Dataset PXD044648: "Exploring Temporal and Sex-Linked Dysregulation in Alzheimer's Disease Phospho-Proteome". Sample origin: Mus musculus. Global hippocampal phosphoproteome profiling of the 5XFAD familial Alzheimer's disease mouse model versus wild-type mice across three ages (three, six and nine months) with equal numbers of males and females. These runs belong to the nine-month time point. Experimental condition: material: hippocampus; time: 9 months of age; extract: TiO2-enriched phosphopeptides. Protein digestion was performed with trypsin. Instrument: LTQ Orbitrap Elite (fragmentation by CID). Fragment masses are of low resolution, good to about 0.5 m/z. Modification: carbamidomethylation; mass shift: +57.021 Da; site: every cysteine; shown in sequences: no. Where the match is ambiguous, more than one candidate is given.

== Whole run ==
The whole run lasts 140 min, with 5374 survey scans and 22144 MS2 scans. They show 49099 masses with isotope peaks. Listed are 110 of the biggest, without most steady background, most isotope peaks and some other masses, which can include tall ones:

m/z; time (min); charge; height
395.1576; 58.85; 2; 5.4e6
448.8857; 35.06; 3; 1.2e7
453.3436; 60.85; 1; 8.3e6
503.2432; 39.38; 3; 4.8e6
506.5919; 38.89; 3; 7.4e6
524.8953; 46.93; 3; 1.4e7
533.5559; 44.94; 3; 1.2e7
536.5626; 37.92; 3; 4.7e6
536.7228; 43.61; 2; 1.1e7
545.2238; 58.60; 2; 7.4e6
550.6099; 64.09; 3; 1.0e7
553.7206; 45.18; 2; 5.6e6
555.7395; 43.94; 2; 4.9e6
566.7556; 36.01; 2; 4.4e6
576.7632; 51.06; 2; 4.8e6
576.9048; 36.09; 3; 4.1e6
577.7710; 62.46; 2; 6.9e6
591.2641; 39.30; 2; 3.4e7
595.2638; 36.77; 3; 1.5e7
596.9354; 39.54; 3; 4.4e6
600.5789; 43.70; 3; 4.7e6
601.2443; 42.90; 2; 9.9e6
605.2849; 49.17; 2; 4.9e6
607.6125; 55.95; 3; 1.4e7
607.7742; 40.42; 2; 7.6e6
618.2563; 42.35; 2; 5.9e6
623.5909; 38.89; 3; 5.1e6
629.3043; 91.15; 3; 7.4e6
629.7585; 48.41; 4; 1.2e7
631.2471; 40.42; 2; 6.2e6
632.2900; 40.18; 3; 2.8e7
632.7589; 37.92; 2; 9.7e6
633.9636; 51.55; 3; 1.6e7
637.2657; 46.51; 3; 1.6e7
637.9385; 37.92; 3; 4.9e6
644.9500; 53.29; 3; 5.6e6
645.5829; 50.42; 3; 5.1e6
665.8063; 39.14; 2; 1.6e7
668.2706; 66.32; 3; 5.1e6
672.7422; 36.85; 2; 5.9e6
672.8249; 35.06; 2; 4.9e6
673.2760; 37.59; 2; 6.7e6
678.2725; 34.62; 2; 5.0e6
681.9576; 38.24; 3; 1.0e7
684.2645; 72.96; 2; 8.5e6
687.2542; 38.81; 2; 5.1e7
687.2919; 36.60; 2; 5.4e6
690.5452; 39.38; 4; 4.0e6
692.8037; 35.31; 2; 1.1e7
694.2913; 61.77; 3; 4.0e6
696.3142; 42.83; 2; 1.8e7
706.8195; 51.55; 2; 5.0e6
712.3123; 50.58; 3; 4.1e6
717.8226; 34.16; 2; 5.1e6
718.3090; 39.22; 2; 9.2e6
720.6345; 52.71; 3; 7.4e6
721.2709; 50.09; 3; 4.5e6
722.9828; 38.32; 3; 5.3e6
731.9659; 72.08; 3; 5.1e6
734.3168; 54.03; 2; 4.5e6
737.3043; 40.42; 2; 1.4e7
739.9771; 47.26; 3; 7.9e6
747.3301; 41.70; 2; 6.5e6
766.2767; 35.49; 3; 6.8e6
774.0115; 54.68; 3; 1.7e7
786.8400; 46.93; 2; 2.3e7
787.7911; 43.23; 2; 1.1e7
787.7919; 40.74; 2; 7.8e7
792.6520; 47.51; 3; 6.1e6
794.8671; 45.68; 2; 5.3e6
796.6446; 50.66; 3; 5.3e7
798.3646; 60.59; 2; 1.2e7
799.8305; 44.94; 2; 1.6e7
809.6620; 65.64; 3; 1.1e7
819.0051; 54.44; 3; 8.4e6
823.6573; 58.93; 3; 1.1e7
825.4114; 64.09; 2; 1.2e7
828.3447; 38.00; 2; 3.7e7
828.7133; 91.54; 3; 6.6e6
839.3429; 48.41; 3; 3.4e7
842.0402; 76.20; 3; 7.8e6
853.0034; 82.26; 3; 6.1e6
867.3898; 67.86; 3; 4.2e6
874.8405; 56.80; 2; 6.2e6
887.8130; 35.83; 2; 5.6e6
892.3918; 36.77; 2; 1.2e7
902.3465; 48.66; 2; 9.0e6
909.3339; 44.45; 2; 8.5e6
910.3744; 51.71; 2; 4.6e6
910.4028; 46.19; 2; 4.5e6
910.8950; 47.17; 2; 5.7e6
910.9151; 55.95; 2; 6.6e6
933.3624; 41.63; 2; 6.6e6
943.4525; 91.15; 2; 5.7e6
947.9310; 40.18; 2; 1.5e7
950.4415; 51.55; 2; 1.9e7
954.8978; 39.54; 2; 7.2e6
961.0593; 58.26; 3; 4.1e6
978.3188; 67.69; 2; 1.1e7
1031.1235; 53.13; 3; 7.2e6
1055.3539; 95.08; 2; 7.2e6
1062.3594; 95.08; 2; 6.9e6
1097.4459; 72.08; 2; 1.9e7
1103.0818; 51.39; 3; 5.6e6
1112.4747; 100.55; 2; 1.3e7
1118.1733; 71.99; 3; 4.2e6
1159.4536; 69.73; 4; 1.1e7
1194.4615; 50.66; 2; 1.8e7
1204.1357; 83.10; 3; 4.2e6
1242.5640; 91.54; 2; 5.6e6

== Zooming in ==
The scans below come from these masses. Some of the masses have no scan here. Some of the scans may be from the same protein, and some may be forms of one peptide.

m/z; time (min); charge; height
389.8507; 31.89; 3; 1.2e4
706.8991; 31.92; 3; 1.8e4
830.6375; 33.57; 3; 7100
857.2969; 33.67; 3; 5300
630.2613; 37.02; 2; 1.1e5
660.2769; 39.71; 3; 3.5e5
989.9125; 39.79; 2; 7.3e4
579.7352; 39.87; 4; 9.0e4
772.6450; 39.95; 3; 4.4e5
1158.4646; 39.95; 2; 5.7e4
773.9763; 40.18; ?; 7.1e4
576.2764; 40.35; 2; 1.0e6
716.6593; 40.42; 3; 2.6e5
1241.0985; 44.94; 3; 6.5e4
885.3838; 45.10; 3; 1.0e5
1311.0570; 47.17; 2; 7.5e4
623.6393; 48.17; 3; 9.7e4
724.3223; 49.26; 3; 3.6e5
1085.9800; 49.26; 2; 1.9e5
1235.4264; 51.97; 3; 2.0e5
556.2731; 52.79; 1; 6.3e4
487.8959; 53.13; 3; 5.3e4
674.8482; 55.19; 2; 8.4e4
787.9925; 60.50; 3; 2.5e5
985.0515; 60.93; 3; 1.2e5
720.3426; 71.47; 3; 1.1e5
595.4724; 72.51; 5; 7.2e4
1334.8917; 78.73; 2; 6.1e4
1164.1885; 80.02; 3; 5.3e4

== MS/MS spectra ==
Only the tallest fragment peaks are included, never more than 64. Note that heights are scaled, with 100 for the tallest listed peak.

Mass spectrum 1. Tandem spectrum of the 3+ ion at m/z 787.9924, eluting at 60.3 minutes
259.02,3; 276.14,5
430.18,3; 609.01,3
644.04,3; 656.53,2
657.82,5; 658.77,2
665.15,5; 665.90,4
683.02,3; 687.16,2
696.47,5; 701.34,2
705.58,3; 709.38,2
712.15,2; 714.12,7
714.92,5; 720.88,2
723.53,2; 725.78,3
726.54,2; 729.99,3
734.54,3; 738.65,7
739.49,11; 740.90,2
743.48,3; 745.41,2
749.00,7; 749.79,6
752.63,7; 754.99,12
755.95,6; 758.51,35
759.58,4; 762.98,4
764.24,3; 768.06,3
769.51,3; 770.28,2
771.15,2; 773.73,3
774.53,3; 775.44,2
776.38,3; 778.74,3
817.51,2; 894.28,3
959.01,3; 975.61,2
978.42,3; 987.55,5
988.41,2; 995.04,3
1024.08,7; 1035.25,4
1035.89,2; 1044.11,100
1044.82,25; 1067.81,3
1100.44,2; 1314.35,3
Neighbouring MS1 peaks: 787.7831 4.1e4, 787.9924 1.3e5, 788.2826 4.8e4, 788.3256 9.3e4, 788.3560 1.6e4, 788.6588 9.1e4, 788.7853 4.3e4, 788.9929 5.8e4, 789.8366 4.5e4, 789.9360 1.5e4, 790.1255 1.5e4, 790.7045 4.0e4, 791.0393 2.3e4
Explained peaks:
  1044.11 y19++
  754.99 precursor-H3PO4+++
  739.49 b21+++
  276.14 b3
  987.55 y18++
  995.04 y19-H3PO4++
First choice: SSTLTGSRLAAAEEES[Phospho]GM[Oxidation]SSS[Phospho]K
Certainty: unlikely, 10%
Could also be: SSTLTGSRLAAAEEESGM[Oxidation]SS[Phospho]S[Phospho]K, unlikely, 5%; SSTLTGSRLAAAEEESGM[Oxidation]S[Phospho]SS[Phospho]K, unlikely, 5%; SSTLTGSRLAAAEEES[Phospho]GM[Oxidation]SS[Phospho]SK, unlikely, 5%; none of these, likely, 75%
From: Tyrosine-protein kinase ABL1 (Abl1, P00520), if the peptide is right

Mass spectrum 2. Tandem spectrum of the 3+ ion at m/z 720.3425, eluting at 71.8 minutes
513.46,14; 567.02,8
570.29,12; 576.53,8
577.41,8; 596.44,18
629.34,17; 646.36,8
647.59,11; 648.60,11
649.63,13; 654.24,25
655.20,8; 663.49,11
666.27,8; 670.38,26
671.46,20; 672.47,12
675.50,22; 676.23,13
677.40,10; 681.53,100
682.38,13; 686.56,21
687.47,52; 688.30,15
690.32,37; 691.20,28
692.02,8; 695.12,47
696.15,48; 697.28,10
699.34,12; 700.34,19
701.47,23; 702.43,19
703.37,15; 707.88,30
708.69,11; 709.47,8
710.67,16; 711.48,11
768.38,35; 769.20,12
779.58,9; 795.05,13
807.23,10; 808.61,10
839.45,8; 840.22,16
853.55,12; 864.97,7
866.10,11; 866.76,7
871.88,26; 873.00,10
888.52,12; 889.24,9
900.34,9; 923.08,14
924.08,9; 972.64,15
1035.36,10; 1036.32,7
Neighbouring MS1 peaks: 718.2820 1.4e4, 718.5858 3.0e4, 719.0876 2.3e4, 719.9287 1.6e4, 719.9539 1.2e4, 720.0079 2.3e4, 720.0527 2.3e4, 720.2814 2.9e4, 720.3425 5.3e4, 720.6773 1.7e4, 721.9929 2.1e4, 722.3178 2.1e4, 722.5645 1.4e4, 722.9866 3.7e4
Explained peaks:
  681.53 b13-H3PO4++ or b6
  687.47 precursor-H3PO4+++
  696.15 y13++
  690.32 y14-H3PO4++
  768.38 b7
  670.38 b7-H3PO4
  972.64 y18++
  923.08 y17++
  513.46 y10++
  769.20 b7 isotope
  570.29 y6
  699.34 y7
  647.59 y12++
  666.27 b12++
  866.76 y16++
First choice: TLVLS[Phospho]SSPTS[Phospho]PTQEPLAAAK isolated at M+1
Certainty: unlikely, 30%
Could also be: TLVLSSS[Phospho]PTS[Phospho]PTQEPLAAAK isolated at M+1, unlikely, 15%; T[Phospho]LVLSSSPTS[Phospho]PTQEPLAAAK isolated at M+1, unlikely, 5%; TLVLSS[Phospho]SPTS[Phospho]PTQEPLAAAK isolated at M+1, unlikely, 5%; none of these, possible, 45%
From: Rab-3A-interacting protein (Rab3ip, Q68EF0), if the peptide is right

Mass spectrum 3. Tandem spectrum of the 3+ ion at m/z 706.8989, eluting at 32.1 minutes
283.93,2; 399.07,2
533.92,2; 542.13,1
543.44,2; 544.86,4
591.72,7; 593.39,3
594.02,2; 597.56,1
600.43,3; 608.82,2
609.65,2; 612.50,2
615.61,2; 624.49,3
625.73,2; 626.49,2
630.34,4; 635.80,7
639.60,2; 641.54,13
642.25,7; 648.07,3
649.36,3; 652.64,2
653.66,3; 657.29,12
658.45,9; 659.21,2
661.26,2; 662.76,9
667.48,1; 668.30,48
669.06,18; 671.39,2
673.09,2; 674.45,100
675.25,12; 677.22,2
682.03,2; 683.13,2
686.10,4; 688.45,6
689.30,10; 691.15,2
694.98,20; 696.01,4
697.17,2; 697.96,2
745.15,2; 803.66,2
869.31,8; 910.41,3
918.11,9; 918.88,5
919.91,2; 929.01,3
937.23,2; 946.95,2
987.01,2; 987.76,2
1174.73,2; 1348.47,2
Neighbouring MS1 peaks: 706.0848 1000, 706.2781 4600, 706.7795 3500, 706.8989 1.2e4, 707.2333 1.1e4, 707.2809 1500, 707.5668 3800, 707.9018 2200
Explained peaks:
  674.45 precursor-H3PO4+++
  662.76 y16-H2O+++
  918.11 b15++
  591.72 y9++
  642.25 y5
  630.34 y15+++
  649.36 y10++
  600.43 y10-H3PO4++
  937.23 b8
  399.07 y3
First choice: DDS[Phospho]HSAEDS[Phospho]EDEKDDHK
Certainty: likely, 75%
Could also be: DDSHS[Phospho]AEDS[Phospho]EDEKDDHK, unlikely, 25%
From: Nuclear ubiquitous casein and cyclin-dependent kinase substrate 1 (Nucks1, Q80XU3)

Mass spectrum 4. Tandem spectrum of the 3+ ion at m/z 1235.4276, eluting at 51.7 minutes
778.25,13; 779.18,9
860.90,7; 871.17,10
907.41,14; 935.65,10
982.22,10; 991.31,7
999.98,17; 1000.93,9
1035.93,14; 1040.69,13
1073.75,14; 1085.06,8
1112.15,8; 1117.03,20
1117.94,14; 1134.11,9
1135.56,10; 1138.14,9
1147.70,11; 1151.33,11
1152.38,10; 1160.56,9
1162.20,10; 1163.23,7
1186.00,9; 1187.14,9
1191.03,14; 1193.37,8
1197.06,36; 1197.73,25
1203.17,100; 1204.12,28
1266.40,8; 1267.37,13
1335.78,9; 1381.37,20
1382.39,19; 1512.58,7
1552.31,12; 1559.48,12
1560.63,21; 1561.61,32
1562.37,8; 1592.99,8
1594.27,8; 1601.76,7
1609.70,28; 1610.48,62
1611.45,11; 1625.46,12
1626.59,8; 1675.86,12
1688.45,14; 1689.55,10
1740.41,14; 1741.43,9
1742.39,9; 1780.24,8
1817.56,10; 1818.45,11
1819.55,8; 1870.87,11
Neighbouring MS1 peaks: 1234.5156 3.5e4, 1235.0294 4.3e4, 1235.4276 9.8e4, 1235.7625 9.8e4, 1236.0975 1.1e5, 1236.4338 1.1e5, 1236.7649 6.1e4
Explained peaks:
  1203.17 precursor-H3PO4+++
  1609.70 y26++
  1381.37 y11
  1382.39 y11 isotope
  999.98 y16++
  907.41 y7
  1740.41 y14
  1688.45 b14-H2O
  778.25 y6
  1625.46 y13
  1559.48 b13-H2O
  1151.33 y9
  1818.45 b15-H2O isotope
  1162.20 b19++
  935.65 y15++
  1817.56 b15-H2O
  1741.43 y14 isotope
  1193.37 y19++
  1266.40 y10
  1626.59 y13 isotope
  1601.76 b27-H3PO4++
First choice: EPEMPGPREES[Phospho]EEEEEDDEDDDEEDEEEEK
Certainty: confident, 99%
From: Protein DEK (Dek, Q7TNV0)

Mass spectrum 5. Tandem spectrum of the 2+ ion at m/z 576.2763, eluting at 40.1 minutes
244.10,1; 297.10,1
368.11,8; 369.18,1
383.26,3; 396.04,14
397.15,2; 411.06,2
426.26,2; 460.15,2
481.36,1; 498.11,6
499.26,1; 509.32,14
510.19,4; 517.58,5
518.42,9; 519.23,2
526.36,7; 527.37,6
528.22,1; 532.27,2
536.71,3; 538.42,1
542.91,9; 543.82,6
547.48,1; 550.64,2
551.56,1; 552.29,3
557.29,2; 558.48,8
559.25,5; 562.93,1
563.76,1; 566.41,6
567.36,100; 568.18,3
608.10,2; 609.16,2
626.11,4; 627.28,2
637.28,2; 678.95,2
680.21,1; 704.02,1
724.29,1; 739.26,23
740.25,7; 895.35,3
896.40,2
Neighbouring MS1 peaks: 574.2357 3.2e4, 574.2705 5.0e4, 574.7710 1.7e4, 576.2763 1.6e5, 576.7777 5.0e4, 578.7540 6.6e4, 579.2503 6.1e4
Explained peaks:
  567.36 precursor-H2O++
  739.26 y6
  396.04 b4-NH3
  509.32 b5-NH3
  526.36 b5
  498.11 y4
  510.19 b5-NH3 isotope
  626.11 y5
  895.35 y8
  411.06 y3
  609.16 y5-NH3
  397.15 b4-NH3 isotope
  627.28 y5 isotope
  896.40 y8 isotope
  528.22 y5-H3PO4
  499.26 y4 isotope
  244.10 y2
First choice: QQGVLQSS[Phospho]PK
Certainty: probable, 95%
From: Phospholipid phosphatase-related protein type 4 (Plppr4, Q7TME0)

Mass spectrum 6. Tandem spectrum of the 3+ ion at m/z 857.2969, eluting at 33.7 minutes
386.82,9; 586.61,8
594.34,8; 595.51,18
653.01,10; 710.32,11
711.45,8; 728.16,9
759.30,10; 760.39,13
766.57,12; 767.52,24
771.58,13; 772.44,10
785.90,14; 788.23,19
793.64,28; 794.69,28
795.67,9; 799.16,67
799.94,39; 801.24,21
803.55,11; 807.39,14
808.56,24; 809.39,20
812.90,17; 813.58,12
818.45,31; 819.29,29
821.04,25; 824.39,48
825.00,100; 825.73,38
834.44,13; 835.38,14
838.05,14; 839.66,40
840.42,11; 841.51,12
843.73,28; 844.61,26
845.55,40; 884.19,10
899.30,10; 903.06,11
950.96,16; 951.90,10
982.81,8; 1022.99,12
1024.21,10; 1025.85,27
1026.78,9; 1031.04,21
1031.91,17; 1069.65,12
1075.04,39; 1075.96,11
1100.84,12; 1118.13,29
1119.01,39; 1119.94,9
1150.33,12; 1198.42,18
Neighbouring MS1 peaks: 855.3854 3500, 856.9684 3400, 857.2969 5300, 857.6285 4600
Explained peaks:
  825.00 precursor-H3PO4+++
  1075.04 y20++
  843.73 y16++
  1198.42 y22++ or b23++
  653.01 y12++
  884.19 b8
  386.82 y6++
First choice: SSCSSCSQSGS[Phospho]ADGGSTN[Deamidated]GCNHER
Certainty: likely, 70%
Could also be: SSCSSCSQSGS[Phospho]ADGGSTNGCN[Deamidated]HER, unlikely, 5%; none of these, unlikely, 25%
From: Small G protein signaling modulator 1 (Sgsm1, Q8BPQ7), if the peptide is right

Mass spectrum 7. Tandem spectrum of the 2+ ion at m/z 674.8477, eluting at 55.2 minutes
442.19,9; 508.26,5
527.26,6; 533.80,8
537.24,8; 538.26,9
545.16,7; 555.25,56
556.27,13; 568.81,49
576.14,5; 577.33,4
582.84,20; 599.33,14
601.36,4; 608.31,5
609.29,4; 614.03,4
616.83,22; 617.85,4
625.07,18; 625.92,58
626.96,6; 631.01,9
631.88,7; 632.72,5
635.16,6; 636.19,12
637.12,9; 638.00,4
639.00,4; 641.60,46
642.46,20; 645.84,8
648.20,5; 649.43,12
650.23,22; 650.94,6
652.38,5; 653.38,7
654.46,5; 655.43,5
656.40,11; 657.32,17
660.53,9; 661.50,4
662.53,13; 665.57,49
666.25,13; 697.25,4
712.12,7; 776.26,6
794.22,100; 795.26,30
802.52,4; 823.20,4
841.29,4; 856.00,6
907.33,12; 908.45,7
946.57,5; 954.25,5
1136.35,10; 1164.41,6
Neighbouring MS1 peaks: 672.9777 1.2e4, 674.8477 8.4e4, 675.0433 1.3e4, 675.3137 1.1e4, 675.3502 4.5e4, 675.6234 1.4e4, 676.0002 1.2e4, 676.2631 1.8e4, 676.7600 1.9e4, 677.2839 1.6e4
Explained peaks:
  794.22 y8
  625.92 precursor-H3PO4++
  555.25 b5
  568.81 y11++
  665.57 precursor-H2O++
  795.26 y8 isotope
  599.33 y7-H3PO4
  556.27 b5 isotope
  907.33 y9
  1136.35 y11
  442.19 b4
  538.26 b5-NH3
  537.24 b5-H2O
  908.45 y9 isotope
  527.26 a5
  776.26 y8-H2O
  652.38 b6
  697.25 y7
First choice: VITQIPGATS[Phospho]PGK
Certainty: likely, 80%
Could also be: VITQIPGAT[Phospho]SPGK, unlikely, 20%
From: G protein-regulated inducer of neurite outgrowth 1 (Gprin1, Q3UNH4)

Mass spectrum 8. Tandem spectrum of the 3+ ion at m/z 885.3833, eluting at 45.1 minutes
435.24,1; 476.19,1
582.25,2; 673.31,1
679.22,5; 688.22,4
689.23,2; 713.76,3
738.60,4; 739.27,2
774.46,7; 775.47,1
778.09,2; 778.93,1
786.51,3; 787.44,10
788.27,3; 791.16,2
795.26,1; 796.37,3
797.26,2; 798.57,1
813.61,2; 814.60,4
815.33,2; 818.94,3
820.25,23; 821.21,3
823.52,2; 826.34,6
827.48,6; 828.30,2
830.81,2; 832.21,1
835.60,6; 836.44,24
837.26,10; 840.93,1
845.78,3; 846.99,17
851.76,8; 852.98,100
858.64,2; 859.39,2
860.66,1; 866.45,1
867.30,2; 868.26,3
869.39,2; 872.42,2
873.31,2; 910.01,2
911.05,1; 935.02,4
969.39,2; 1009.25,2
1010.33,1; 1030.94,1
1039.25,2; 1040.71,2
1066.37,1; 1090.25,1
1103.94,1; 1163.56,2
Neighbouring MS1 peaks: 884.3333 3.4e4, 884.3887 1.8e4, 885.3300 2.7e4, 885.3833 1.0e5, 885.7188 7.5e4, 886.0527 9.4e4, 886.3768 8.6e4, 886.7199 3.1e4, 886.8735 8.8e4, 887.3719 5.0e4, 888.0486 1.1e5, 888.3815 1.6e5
Explained peaks:
  852.98 precursor-H3PO4+++
  851.76 b20-H3PO4++
  774.46 b18-H3PO4++
  935.02 b21-H3PO4++
  1009.25 y9
  1010.33 y9 isotope
First choice: GGALREERPGAAGGGAS[Phospho]APGS[Phospho]PDETAR
Certainty: probable, 90%
From: Protocadherin-8 (Pcdh8, Q7TSK3)

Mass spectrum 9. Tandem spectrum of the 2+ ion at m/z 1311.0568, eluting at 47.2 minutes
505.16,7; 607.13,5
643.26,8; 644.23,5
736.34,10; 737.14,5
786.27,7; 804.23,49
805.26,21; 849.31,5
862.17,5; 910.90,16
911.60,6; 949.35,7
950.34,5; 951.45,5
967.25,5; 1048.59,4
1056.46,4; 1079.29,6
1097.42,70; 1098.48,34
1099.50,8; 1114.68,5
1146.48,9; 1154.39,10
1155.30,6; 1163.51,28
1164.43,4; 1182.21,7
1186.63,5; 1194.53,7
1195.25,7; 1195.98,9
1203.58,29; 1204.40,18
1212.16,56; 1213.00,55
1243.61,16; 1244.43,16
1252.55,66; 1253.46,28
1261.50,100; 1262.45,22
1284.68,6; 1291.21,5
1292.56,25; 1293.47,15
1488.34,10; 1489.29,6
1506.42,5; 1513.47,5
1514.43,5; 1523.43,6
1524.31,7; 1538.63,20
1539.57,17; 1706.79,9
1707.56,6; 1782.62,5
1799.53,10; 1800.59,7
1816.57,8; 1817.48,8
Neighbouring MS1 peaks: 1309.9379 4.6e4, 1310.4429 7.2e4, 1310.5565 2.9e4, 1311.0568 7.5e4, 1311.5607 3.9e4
Explained peaks:
  1261.50 precursor-H3PO4++
  1097.42 y11
  804.23 y8
  1098.48 y11 isotope
  805.26 y8 isotope
  1538.63 y15
  1539.57 y15 isotope
  1799.53 b17-NH3
  1706.79 y17
  1817.48 b17 isotope
  643.26 b6-NH3
  1816.57 b17
  1194.53 y12-NH3
  1182.21 y23++
  786.27 y8-H2O
  1800.59 b17-NH3 isotope
  505.16 y5
  1523.43 b14
  1506.42 b14-NH3
  1291.21 b12-NH3
First choice: QENSSNSS[Phospho]PAPETNPPVPSDGTEAK isolated at M+1
Certainty: possible, 40%
Could also be: QENSSNS[Phospho]SPAPETNPPVPSDGTEAK isolated at M+1, unlikely, 35%; QENSS[Phospho]NSSPAPETNPPVPSDGTEAK isolated at M+1, unlikely, 5%; none of these, unlikely, 20%
From: B-cell CLL/lymphoma 7 protein family member A (Bcl7a, Q9CXE2), if the peptide is right

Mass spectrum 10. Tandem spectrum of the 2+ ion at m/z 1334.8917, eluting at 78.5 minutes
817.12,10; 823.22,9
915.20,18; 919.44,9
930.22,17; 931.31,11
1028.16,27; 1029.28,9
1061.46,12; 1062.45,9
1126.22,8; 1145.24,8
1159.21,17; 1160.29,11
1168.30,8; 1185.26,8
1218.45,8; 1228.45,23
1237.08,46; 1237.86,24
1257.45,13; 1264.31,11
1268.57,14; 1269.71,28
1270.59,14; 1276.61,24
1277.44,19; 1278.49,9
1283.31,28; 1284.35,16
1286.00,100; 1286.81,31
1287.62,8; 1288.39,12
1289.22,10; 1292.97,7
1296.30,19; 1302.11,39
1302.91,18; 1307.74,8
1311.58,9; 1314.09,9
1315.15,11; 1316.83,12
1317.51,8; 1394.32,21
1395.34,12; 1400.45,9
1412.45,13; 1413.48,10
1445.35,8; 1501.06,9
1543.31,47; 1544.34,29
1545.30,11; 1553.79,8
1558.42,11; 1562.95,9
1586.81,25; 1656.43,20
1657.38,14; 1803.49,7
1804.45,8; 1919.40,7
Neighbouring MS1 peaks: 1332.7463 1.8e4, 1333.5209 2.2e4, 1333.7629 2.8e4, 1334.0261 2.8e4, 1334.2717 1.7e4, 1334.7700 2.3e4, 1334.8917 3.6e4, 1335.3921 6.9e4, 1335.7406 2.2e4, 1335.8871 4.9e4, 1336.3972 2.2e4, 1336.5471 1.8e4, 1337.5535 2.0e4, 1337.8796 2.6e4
Explained peaks:
  1286.00 precursor-H3PO4++
  1543.31 y13
  1544.34 y13 isotope
  1283.31 y11
  1028.16 b9-H3PO4
  1228.45 y21-H3PO4++
  1394.32 y12-H2O
  1656.43 y14
  915.20 b8-H3PO4
  1159.21 b10-H3PO4
  1284.35 y11 isotope
  1657.38 y14 isotope
  1412.45 y12
  1257.45 b10
  1288.39 b11-H3PO4
  1395.34 y12-H2O isotope
  1558.42 y14-H3PO4
  1160.29 b10-H3PO4 isotope
  1413.48 y12 isotope
  1289.22 b11-H3PO4 isotope
  823.22 y7
  1029.28 b9-H3PO4 isotope
  1445.35 y13-H3PO4
  1804.45 y15 isotope
  1168.30 y10
  1145.24 y20-H3PO4++
  1126.22 b9
  1185.26 y11-H3PO4
  1803.49 y15
First choice: DS[Phospho]GS[Phospho]DEDFLMEDDDDS[Phospho]DYGSSK
Certainty: unlikely, 30%
Could also be: DS[Phospho]GS[Phospho]DEDFLMEDDDDSDYGS[Phospho]SK, unlikely, 30%; DS[Phospho]GS[Phospho]DEDFLMEDDDDSDYGSS[Phospho]K, unlikely, 25%; none of these, unlikely, 15%
From: Nuclear ubiquitous casein and cyclin-dependent kinase substrate 1 (Nucks1, Q80XU3)

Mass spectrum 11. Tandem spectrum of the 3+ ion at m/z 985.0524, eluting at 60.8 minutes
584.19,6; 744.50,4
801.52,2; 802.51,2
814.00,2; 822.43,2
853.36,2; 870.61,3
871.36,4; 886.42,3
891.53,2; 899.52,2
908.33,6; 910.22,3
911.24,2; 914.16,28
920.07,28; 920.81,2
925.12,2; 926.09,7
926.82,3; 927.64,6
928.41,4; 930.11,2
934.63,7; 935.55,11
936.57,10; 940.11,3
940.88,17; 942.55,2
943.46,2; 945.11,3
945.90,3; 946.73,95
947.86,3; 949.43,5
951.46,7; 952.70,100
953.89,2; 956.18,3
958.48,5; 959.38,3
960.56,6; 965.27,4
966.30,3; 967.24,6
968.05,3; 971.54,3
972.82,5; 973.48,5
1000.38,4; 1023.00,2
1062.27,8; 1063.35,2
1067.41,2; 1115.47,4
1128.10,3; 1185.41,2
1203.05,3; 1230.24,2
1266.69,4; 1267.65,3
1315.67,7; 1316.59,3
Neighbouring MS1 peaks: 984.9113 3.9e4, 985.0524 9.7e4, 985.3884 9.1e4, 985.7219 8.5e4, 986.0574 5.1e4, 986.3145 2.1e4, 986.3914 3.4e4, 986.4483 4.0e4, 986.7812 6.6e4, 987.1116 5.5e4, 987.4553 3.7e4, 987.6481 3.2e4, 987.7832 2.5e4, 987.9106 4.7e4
Explained peaks:
  952.70 precursor-H3PO4+++
  920.07 b16++
  1000.38 y8
  1115.47 y9
First choice: RS[Phospho]PQGSSES[Phospho]TSSDKEDDEATDYVFR
Certainty: unlikely, 25%
Could also be: RS[Phospho]PQGSSEST[Phospho]SSDKEDDEATDYVFR, unlikely, 20%; RS[Phospho]PQGSSESTSS[Phospho]DKEDDEATDYVFR, unlikely, 10%; RS[Phospho]PQGSSESTS[Phospho]SDKEDDEATDYVFR, unlikely, 10%; none of these, unlikely, 35%
From: Small G protein signaling modulator 1 (Sgsm1, Q8BPQ7), if the peptide is right

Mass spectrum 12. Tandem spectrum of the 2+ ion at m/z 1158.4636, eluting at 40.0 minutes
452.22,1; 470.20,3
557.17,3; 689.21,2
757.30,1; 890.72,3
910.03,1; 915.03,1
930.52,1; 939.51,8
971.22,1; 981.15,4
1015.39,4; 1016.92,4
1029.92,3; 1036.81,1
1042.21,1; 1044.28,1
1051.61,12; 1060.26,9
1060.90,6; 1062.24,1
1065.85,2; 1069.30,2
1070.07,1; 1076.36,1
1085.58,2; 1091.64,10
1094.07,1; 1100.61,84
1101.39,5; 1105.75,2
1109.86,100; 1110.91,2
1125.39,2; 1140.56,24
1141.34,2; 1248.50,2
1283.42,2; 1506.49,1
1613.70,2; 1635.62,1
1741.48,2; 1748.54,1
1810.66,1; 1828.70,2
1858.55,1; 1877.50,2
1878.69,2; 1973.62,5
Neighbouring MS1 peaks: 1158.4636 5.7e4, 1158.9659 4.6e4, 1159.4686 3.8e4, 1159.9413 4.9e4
Explained peaks:
  1109.86 precursor-H3PO4++
  939.51 y16++
  981.15 y17-H3PO4++
  1015.39 y9
  1029.92 y17++
  470.20 y4
  557.17 y5
  1613.70 y14
  1828.70 b15-H2O
  757.30 y7
  1748.54 b15-H3PO4
First choice: EKT[Phospho]PS[Phospho]PKEEDEEAESPPEK
Certainty: confident, 99%
From: Nuclear ubiquitous casein and cyclin-dependent kinase substrate 1 (Nucks1, Q80XU3)

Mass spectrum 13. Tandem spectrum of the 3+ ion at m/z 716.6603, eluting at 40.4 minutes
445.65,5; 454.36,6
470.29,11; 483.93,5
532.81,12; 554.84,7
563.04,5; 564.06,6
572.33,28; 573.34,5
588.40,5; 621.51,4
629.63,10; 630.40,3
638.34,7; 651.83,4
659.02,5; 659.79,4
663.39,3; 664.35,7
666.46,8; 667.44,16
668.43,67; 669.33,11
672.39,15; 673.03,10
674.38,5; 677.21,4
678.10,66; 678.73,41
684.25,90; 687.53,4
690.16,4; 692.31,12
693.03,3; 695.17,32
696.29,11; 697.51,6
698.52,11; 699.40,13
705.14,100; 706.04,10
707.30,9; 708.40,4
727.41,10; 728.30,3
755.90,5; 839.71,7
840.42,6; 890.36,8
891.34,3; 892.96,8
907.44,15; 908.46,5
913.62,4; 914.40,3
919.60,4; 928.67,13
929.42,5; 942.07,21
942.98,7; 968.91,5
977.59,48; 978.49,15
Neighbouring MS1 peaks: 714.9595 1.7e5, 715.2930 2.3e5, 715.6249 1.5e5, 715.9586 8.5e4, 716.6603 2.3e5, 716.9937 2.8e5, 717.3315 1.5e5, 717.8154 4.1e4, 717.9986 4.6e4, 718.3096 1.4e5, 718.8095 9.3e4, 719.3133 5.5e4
Explained peaks:
  684.25 precursor-H3PO4+++
  678.10 b14-H3PO4++
  977.59 y19++
  695.17 y7
  572.33 b12-H3PO4++ or y11-H2O++
  942.07 y18++
  907.44 y9
  928.67 y19-H3PO4++ or b19-NH3++
  696.29 y7 isotope
  470.29 y4
  629.63 y12++
  727.41 b14++
  890.36 b9
  892.96 y18-H3PO4++
  638.34 y6
  664.35 b7
  908.46 y9 isotope
  891.34 b9 isotope
First choice: GHAGGQRPEPSS[Phospho]PDGPAPPTR
Certainty: likely, 80%
Could also be: GHAGGQRPEPS[Phospho]SPDGPAPPTR, unlikely, 20%
From: GTP-binding protein REM 2 (Rem2, Q8VEL9)

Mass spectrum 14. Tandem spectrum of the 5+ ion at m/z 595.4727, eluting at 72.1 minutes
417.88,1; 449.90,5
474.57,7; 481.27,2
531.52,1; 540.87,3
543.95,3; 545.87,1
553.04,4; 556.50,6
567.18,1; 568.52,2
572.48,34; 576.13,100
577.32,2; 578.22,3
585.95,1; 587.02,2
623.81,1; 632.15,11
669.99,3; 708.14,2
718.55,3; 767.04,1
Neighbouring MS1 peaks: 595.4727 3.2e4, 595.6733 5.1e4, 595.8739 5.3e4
Explained peaks:
  576.13 precursor-H3PO4^5
  572.48 y11-H3PO4++
  632.15 y17+++ or y5-NH3
  540.87 b9++
  481.27 b4
First choice: EVHDELEDLPS[Phospho]PPPPLSPPPTTS[Phospho]PHK
Certainty: possible, 50%
Could also be: EVHDELEDLPS[Phospho]PPPPLS[Phospho]PPPTTSPHK, unlikely, 25%; EVHDELEDLPS[Phospho]PPPPLSPPPTT[Phospho]SPHK, unlikely, 5%; none of these, unlikely, 20%
From: Gephyrin (Gphn, Q8BUV3), if the peptide is right

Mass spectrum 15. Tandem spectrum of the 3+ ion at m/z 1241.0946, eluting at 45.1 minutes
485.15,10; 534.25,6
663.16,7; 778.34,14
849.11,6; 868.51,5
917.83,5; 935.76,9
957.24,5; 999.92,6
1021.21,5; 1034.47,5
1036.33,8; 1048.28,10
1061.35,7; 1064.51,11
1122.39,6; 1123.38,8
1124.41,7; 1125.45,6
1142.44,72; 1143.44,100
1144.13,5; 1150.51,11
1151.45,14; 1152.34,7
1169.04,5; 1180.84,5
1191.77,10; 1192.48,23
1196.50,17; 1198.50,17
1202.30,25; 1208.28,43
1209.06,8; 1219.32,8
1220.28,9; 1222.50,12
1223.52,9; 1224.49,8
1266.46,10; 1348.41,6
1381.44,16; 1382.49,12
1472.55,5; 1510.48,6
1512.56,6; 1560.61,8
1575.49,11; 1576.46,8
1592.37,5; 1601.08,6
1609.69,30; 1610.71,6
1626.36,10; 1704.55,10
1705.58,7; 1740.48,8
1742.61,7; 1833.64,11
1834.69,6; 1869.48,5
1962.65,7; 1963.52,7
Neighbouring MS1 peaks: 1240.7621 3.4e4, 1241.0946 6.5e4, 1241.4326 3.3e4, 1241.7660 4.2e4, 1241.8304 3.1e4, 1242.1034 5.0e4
Explained peaks:
  1208.28 precursor-H3PO4+++
  1609.69 y26++ or b27-H3PO4++
  1381.44 y11
  778.34 y6
  1151.45 y9
  1382.49 y11 isotope
  1575.49 b13-H2O
  1833.64 b15-H2O
  1064.51 y17++
  1150.51 b10-H2O
  1704.55 b14-H2O
  485.15 b4-H2O
  1266.46 y10
  1048.28 b17++
  935.76 y15++
  1219.32 b20-H2O++ or b20-NH3++
  1576.46 b13-H2O isotope
  1036.33 y8
  1560.61 y26-H3PO4++
  1740.48 y14
  1152.34 y9 isotope
  663.16 y5
  1962.65 b16-H2O
  1963.52 b16-H2O isotope
  1510.48 y12
  534.25 y4
  1869.48 y15
First choice: EPEM[Oxidation]PGPREES[Phospho]EEEEEDDEDDDEEDEEEEK isolated at M+1
Certainty: confident, 99%
From: Protein DEK (Dek, Q7TNV0)

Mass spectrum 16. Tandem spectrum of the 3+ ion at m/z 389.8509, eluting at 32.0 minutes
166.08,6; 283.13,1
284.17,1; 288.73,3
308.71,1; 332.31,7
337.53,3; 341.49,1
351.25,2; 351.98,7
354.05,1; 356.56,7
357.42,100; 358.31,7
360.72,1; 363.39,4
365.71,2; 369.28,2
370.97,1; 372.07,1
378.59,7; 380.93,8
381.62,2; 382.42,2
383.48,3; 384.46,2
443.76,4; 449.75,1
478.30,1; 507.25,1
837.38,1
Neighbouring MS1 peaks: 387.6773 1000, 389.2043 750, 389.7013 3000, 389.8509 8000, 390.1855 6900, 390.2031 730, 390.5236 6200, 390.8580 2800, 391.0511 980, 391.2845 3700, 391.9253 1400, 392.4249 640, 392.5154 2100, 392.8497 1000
Explained peaks:
  357.42 precursor-H3PO4+++
  380.93 b3
  166.08 y2++
First choice: RGS[Phospho]AGGVGDRR
Certainty: probable, 95%
From: Protein TMED8 (Tmed8, Q3UHI4)

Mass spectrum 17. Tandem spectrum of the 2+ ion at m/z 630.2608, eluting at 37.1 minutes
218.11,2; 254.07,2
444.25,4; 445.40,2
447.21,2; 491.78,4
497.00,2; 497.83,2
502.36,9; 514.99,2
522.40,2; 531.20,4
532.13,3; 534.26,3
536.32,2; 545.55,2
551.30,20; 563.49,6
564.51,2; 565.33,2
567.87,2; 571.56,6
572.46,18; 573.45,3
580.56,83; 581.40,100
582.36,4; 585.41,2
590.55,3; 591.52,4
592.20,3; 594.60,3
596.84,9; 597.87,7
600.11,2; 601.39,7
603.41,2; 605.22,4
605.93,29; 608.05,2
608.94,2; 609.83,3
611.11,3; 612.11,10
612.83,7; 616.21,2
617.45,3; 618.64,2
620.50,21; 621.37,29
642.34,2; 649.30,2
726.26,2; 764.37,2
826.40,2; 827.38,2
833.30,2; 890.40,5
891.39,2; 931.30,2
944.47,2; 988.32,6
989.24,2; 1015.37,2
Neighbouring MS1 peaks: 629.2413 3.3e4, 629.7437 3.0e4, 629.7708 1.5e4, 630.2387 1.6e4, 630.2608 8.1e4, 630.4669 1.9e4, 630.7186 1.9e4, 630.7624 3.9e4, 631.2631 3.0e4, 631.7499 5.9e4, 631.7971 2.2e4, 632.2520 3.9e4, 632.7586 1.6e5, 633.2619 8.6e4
Explained peaks:
  581.40 precursor-H3PO4++
  621.37 precursor-H2O++
  551.30 y10++
  502.36 y10-H3PO4++
  988.32 y9
  890.40 y9-H3PO4
  611.11 b6
  534.26 y5
  989.24 y9 isotope
  1015.37 b11-H3PO4
  649.30 y6
  254.07 b3-H2O
  218.11 y2
  944.47 b10-H3PO4
  833.30 y8-H3PO4
  891.39 y9-H3PO4 isotope
First choice: ASLGS[Phospho]DDSTQAK
Certainty: confident, 99%
From: Adenylate cyclase type 9 (Adcy9, P51830)

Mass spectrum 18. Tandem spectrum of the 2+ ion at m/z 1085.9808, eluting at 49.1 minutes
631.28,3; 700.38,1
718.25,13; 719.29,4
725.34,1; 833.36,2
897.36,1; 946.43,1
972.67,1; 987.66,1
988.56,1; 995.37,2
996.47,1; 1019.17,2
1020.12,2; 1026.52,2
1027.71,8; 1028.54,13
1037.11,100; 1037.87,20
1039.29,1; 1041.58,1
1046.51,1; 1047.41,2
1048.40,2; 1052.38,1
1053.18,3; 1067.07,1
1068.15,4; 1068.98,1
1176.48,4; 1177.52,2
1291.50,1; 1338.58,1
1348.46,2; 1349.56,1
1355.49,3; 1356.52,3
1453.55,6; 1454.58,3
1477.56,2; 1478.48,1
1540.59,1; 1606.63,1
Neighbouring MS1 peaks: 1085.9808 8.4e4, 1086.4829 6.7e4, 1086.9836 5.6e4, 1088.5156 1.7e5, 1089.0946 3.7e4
Explained peaks:
  1037.11 precursor-H3PO4++
  718.25 y7
  1453.55 b13
  719.29 y7 isotope
  1176.48 y11
  631.28 y6
  1454.58 b13 isotope
  1355.49 b13-H3PO4
  1356.52 b13-H3PO4 isotope
  1348.46 y13
  1047.41 y10
  995.37 b9
  833.36 y8
  1177.52 y11 isotope
  1048.40 y10 isotope
  897.36 b9-H3PO4
  1349.56 y13 isotope
  725.34 b7-H3PO4
  1540.59 b14
  946.43 y9
  996.47 b9 isotope
First choice: KVAS[Phospho]VEEGDETLDSPGSQSR
Certainty: confident, 99%
From: 1-phosphatidylinositol 4,5-bisphosphate phosphodiesterase eta-2 (Plch2, A2AP18)

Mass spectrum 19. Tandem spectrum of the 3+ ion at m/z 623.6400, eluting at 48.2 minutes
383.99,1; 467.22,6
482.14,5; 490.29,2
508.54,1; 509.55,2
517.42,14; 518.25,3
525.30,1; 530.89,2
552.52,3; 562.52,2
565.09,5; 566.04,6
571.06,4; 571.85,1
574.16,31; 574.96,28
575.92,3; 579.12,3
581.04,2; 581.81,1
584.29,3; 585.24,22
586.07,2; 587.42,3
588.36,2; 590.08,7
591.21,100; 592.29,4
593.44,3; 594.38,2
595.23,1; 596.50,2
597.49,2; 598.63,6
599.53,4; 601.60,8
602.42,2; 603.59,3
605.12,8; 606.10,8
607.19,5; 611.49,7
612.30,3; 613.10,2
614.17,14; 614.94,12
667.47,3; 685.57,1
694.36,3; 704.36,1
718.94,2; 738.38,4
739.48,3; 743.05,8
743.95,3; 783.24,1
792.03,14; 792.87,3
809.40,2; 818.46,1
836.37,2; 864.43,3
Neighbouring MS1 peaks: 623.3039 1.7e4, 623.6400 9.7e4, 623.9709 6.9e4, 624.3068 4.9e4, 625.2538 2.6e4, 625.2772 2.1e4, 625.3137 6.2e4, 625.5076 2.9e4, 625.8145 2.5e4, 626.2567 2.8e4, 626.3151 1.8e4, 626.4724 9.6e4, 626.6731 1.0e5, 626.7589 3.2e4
Explained peaks:
  591.21 precursor-H3PO4+++
  792.03 y15++
  517.42 y10++ or b11-H3PO4++
  601.60 b12++
  743.05 b15++ or y15-H3PO4++
  667.47 y6
  836.37 b8
First choice: GTKPGS[Phospho]LDSHAAGQPLPR
Certainty: likely, 75%
Could also be: GTKPGSLDS[Phospho]HAAGQPLPR, unlikely, 15%; GT[Phospho]KPGSLDSHAAGQPLPR, unlikely, 10%
From: 1-phosphatidylinositol 4,5-bisphosphate phosphodiesterase eta-2 (Plch2, A2AP18)

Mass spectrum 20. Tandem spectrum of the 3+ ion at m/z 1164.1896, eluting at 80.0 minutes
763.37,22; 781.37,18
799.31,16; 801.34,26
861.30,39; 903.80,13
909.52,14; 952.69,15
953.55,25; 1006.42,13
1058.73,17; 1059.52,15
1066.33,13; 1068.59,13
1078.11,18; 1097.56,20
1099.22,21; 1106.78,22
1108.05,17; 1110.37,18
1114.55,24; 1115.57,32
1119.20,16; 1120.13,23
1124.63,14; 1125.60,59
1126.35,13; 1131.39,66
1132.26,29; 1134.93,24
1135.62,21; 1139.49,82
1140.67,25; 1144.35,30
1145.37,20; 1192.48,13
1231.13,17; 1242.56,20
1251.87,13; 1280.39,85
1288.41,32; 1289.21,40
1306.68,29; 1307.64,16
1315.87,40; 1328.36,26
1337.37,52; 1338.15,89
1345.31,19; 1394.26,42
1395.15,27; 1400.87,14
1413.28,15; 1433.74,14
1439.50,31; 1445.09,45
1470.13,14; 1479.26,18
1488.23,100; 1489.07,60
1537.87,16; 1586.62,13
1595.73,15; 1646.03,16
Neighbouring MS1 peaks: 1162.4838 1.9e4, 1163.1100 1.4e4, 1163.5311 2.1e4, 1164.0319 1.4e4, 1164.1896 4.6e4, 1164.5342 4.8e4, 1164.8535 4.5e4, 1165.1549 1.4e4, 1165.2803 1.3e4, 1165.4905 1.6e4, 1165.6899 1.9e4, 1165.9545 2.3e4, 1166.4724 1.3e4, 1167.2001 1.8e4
Explained peaks:
  1488.23 y28++
  1280.39 y24++
  1131.39 precursor-H3PO4+++
  1337.37 y25++
  1445.09 y27++
  1394.26 y26++ or y12
  1315.87 b26++
  861.30 y7
  763.37 y7-H3PO4
  1345.31 y26-H3PO4++
  1231.13 y24-H3PO4++
  1646.03 y31++
  1537.87 y29++
  909.52 y16++
  1192.48 y10
First choice: TVTDVSTIDGNAAELVSGRPLSDTTEPS[Phospho]S[Phospho]PEGK
Certainty: possible, 60%
Could also be: TVTDVSTIDGNAAELVSGRPLSDT[Phospho]TEPSS[Phospho]PEGK, unlikely, 10%; TVTDVSTIDGNAAELVSGRPLSDTT[Phospho]EPSS[Phospho]PEGK, unlikely, 10%; TVTDVSTIDGNAAELVS[Phospho]GRPLSDTTEPSS[Phospho]PEGK, unlikely, 5%; none of these, unlikely, 15%
From: Isoform 7 of PALM2-AKAP2 fusion protein (Pakap, O54931-7)

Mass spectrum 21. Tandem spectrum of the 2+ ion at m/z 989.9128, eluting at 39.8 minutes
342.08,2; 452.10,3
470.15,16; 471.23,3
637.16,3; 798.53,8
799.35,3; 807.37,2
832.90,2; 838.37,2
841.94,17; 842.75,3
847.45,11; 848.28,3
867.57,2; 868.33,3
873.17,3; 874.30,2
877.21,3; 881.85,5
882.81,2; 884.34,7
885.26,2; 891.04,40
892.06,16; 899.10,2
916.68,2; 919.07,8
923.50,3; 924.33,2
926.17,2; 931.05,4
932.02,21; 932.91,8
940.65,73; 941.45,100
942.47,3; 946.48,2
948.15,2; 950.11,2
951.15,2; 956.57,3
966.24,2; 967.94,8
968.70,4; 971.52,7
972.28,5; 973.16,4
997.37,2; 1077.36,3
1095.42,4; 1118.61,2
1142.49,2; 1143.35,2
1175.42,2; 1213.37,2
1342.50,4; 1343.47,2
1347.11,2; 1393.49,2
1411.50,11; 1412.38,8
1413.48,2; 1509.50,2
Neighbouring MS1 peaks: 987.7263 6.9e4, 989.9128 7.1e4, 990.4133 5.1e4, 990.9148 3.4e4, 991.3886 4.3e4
Explained peaks:
  940.65 precursor-H3PO4++
  891.04 y15++
  841.94 y15-H3PO4++
  470.15 y4
  847.45 y14++
  1411.50 b13-H3PO4
  1412.38 b13-H3PO4 isotope
  884.34 b8
  1342.50 b12
  1095.42 y9
  1077.36 y9-H2O
  637.16 y5
  471.23 y4 isotope
  452.10 y4-H2O
  868.33 y8-H3PO4
  1213.37 b11
  1343.47 b12 isotope
  1509.50 b13
  997.37 y9-H3PO4
  1142.49 b10
  885.26 b8 isotope
First choice: TPSPKEEDEEAES[Phospho]PPEK
Certainty: confident, 99%
From: Nuclear ubiquitous casein and cyclin-dependent kinase substrate 1 (Nucks1, Q80XU3)

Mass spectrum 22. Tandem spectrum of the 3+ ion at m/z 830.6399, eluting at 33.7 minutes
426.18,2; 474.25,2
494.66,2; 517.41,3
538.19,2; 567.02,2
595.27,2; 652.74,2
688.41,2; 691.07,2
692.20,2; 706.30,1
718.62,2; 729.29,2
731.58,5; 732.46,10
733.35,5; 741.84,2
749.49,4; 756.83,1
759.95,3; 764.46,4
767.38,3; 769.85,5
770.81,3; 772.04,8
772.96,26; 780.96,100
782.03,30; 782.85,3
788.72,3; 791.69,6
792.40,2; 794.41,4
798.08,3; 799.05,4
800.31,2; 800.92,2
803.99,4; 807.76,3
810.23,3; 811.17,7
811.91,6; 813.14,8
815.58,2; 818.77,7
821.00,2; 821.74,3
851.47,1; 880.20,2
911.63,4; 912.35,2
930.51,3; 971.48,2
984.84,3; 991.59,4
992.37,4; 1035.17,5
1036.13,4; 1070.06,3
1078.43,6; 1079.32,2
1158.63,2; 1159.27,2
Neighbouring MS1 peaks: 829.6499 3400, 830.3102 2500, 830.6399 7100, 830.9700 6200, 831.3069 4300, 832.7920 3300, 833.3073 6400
Explained peaks:
  772.96 y22+++
  772.04 y6
  1078.43 y21++
  991.59 y19++
  803.99 y16++
  652.74 y12++
First choice: SSCSSCSQSGSADGGSTN[Deamidated]GCNHER
Certainty: likely, 70%
Could also be: SSCSSCSQSGSADGGSTNGCN[Deamidated]HER, unlikely, 10%; none of these, unlikely, 20%
From: Small G protein signaling modulator 1 (Sgsm1, Q8BPQ7)

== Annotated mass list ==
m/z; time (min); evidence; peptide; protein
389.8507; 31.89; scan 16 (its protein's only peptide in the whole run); RGS[Phospho]AGGVGDRR; Tmed8 (rests on one peptide)
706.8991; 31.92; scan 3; DDS[Phospho]HSAEDS[Phospho]EDEKDDHK (site uncertain); Nucks1
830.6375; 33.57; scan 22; SSCSSCSQSGSADGGSTN[Deamidated]GCNHER (site uncertain); Sgsm1
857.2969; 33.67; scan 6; SSCSSCSQSGS[Phospho]ADGGSTN[Deamidated]GCNHER (uncertain); Sgsm1, if the peptide is right
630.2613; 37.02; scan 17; ASLGS[Phospho]DDSTQAK; Adcy9
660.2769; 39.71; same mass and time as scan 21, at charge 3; TPSPKEEDEEAES[Phospho]PPEK; Nucks1
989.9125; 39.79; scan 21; TPSPKEEDEEAES[Phospho]PPEK; Nucks1
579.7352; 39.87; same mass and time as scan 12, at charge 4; EKT[Phospho]PS[Phospho]PKEEDEEAESPPEK; Nucks1
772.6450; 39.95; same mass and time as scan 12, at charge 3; EKT[Phospho]PS[Phospho]PKEEDEEAESPPEK; Nucks1
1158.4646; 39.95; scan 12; EKT[Phospho]PS[Phospho]PKEEDEEAESPPEK; Nucks1
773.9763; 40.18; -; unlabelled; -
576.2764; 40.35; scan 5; QQGVLQSS[Phospho]PK; Plppr4
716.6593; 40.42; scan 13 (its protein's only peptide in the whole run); GHAGGQRPEPSS[Phospho]PDGPAPPTR (site uncertain); Rem2 (rests on one peptide)
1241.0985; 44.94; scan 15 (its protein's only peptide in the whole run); EPEM[Oxidation]PGPREES[Phospho]EEEEEDDEDDDEEDEEEEK isolated at M+1; Dek (rests on one peptide)
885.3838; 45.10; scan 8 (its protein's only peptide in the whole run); GGALREERPGAAGGGAS[Phospho]APGS[Phospho]PDETAR; Pcdh8 (rests on one peptide)
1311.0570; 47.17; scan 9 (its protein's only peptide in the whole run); QENSSNSS[Phospho]PAPETNPPVPSDGTEAK isolated at M+1 (only a guess); Bcl7a, if the peptide is right (rests on one peptide)
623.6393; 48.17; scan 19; GTKPGS[Phospho]LDSHAAGQPLPR (site uncertain); Plch2
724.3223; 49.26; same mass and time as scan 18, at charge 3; KVAS[Phospho]VEEGDETLDSPGSQSR; Plch2
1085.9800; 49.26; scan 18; KVAS[Phospho]VEEGDETLDSPGSQSR; Plch2
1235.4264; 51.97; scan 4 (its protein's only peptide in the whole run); EPEMPGPREES[Phospho]EEEEEDDEDDDEEDEEEEK; Dek (rests on one peptide)
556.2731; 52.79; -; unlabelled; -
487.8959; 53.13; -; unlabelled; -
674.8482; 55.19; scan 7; VITQIPGATS[Phospho]PGK (site uncertain); Gprin1
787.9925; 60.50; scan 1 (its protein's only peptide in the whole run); SSTLTGSRLAAAEEES[Phospho]GM[Oxidation]SSS[Phospho]K (only a guess); Abl1, if the peptide is right (rests on one peptide)
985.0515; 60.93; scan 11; RS[Phospho]PQGSSES[Phospho]TSSDKEDDEATDYVFR (only a guess); Sgsm1, if the peptide is right
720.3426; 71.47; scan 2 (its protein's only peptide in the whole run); TLVLS[Phospho]SSPTS[Phospho]PTQEPLAAAK isolated at M+1 (only a guess); Rab3ip, if the peptide is right (rests on one peptide)
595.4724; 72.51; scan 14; EVHDELEDLPS[Phospho]PPPPLSPPPTTS[Phospho]PHK (uncertain); Gphn, if the peptide is right
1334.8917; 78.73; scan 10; DS[Phospho]GS[Phospho]DEDFLMEDDDDS[Phospho]DYGSSK (site uncertain); Nucks1
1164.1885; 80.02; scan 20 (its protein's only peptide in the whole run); TVTDVSTIDGNAAELVSGRPLSDTTEPS[Phospho]S[Phospho]PEGK (site uncertain); Pakap (rests on one peptide)

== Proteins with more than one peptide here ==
- Scans 3, 10, 12 and 21: 4 peptides of Nuclear ubiquitous casein and cyclin-dependent kinase substrate 1 (Nucks1, Q80XU3). These scans cover residues 71-87, 129-150 and 200-218 of its 234 residues.
- Scans 18 and 19: 2 peptides of 1-phosphatidylinositol 4,5-bisphosphate phosphodiesterase eta-2 (Plch2, A2AP18). These scans cover residues 673-692 and 982-999 of its 1501 residues.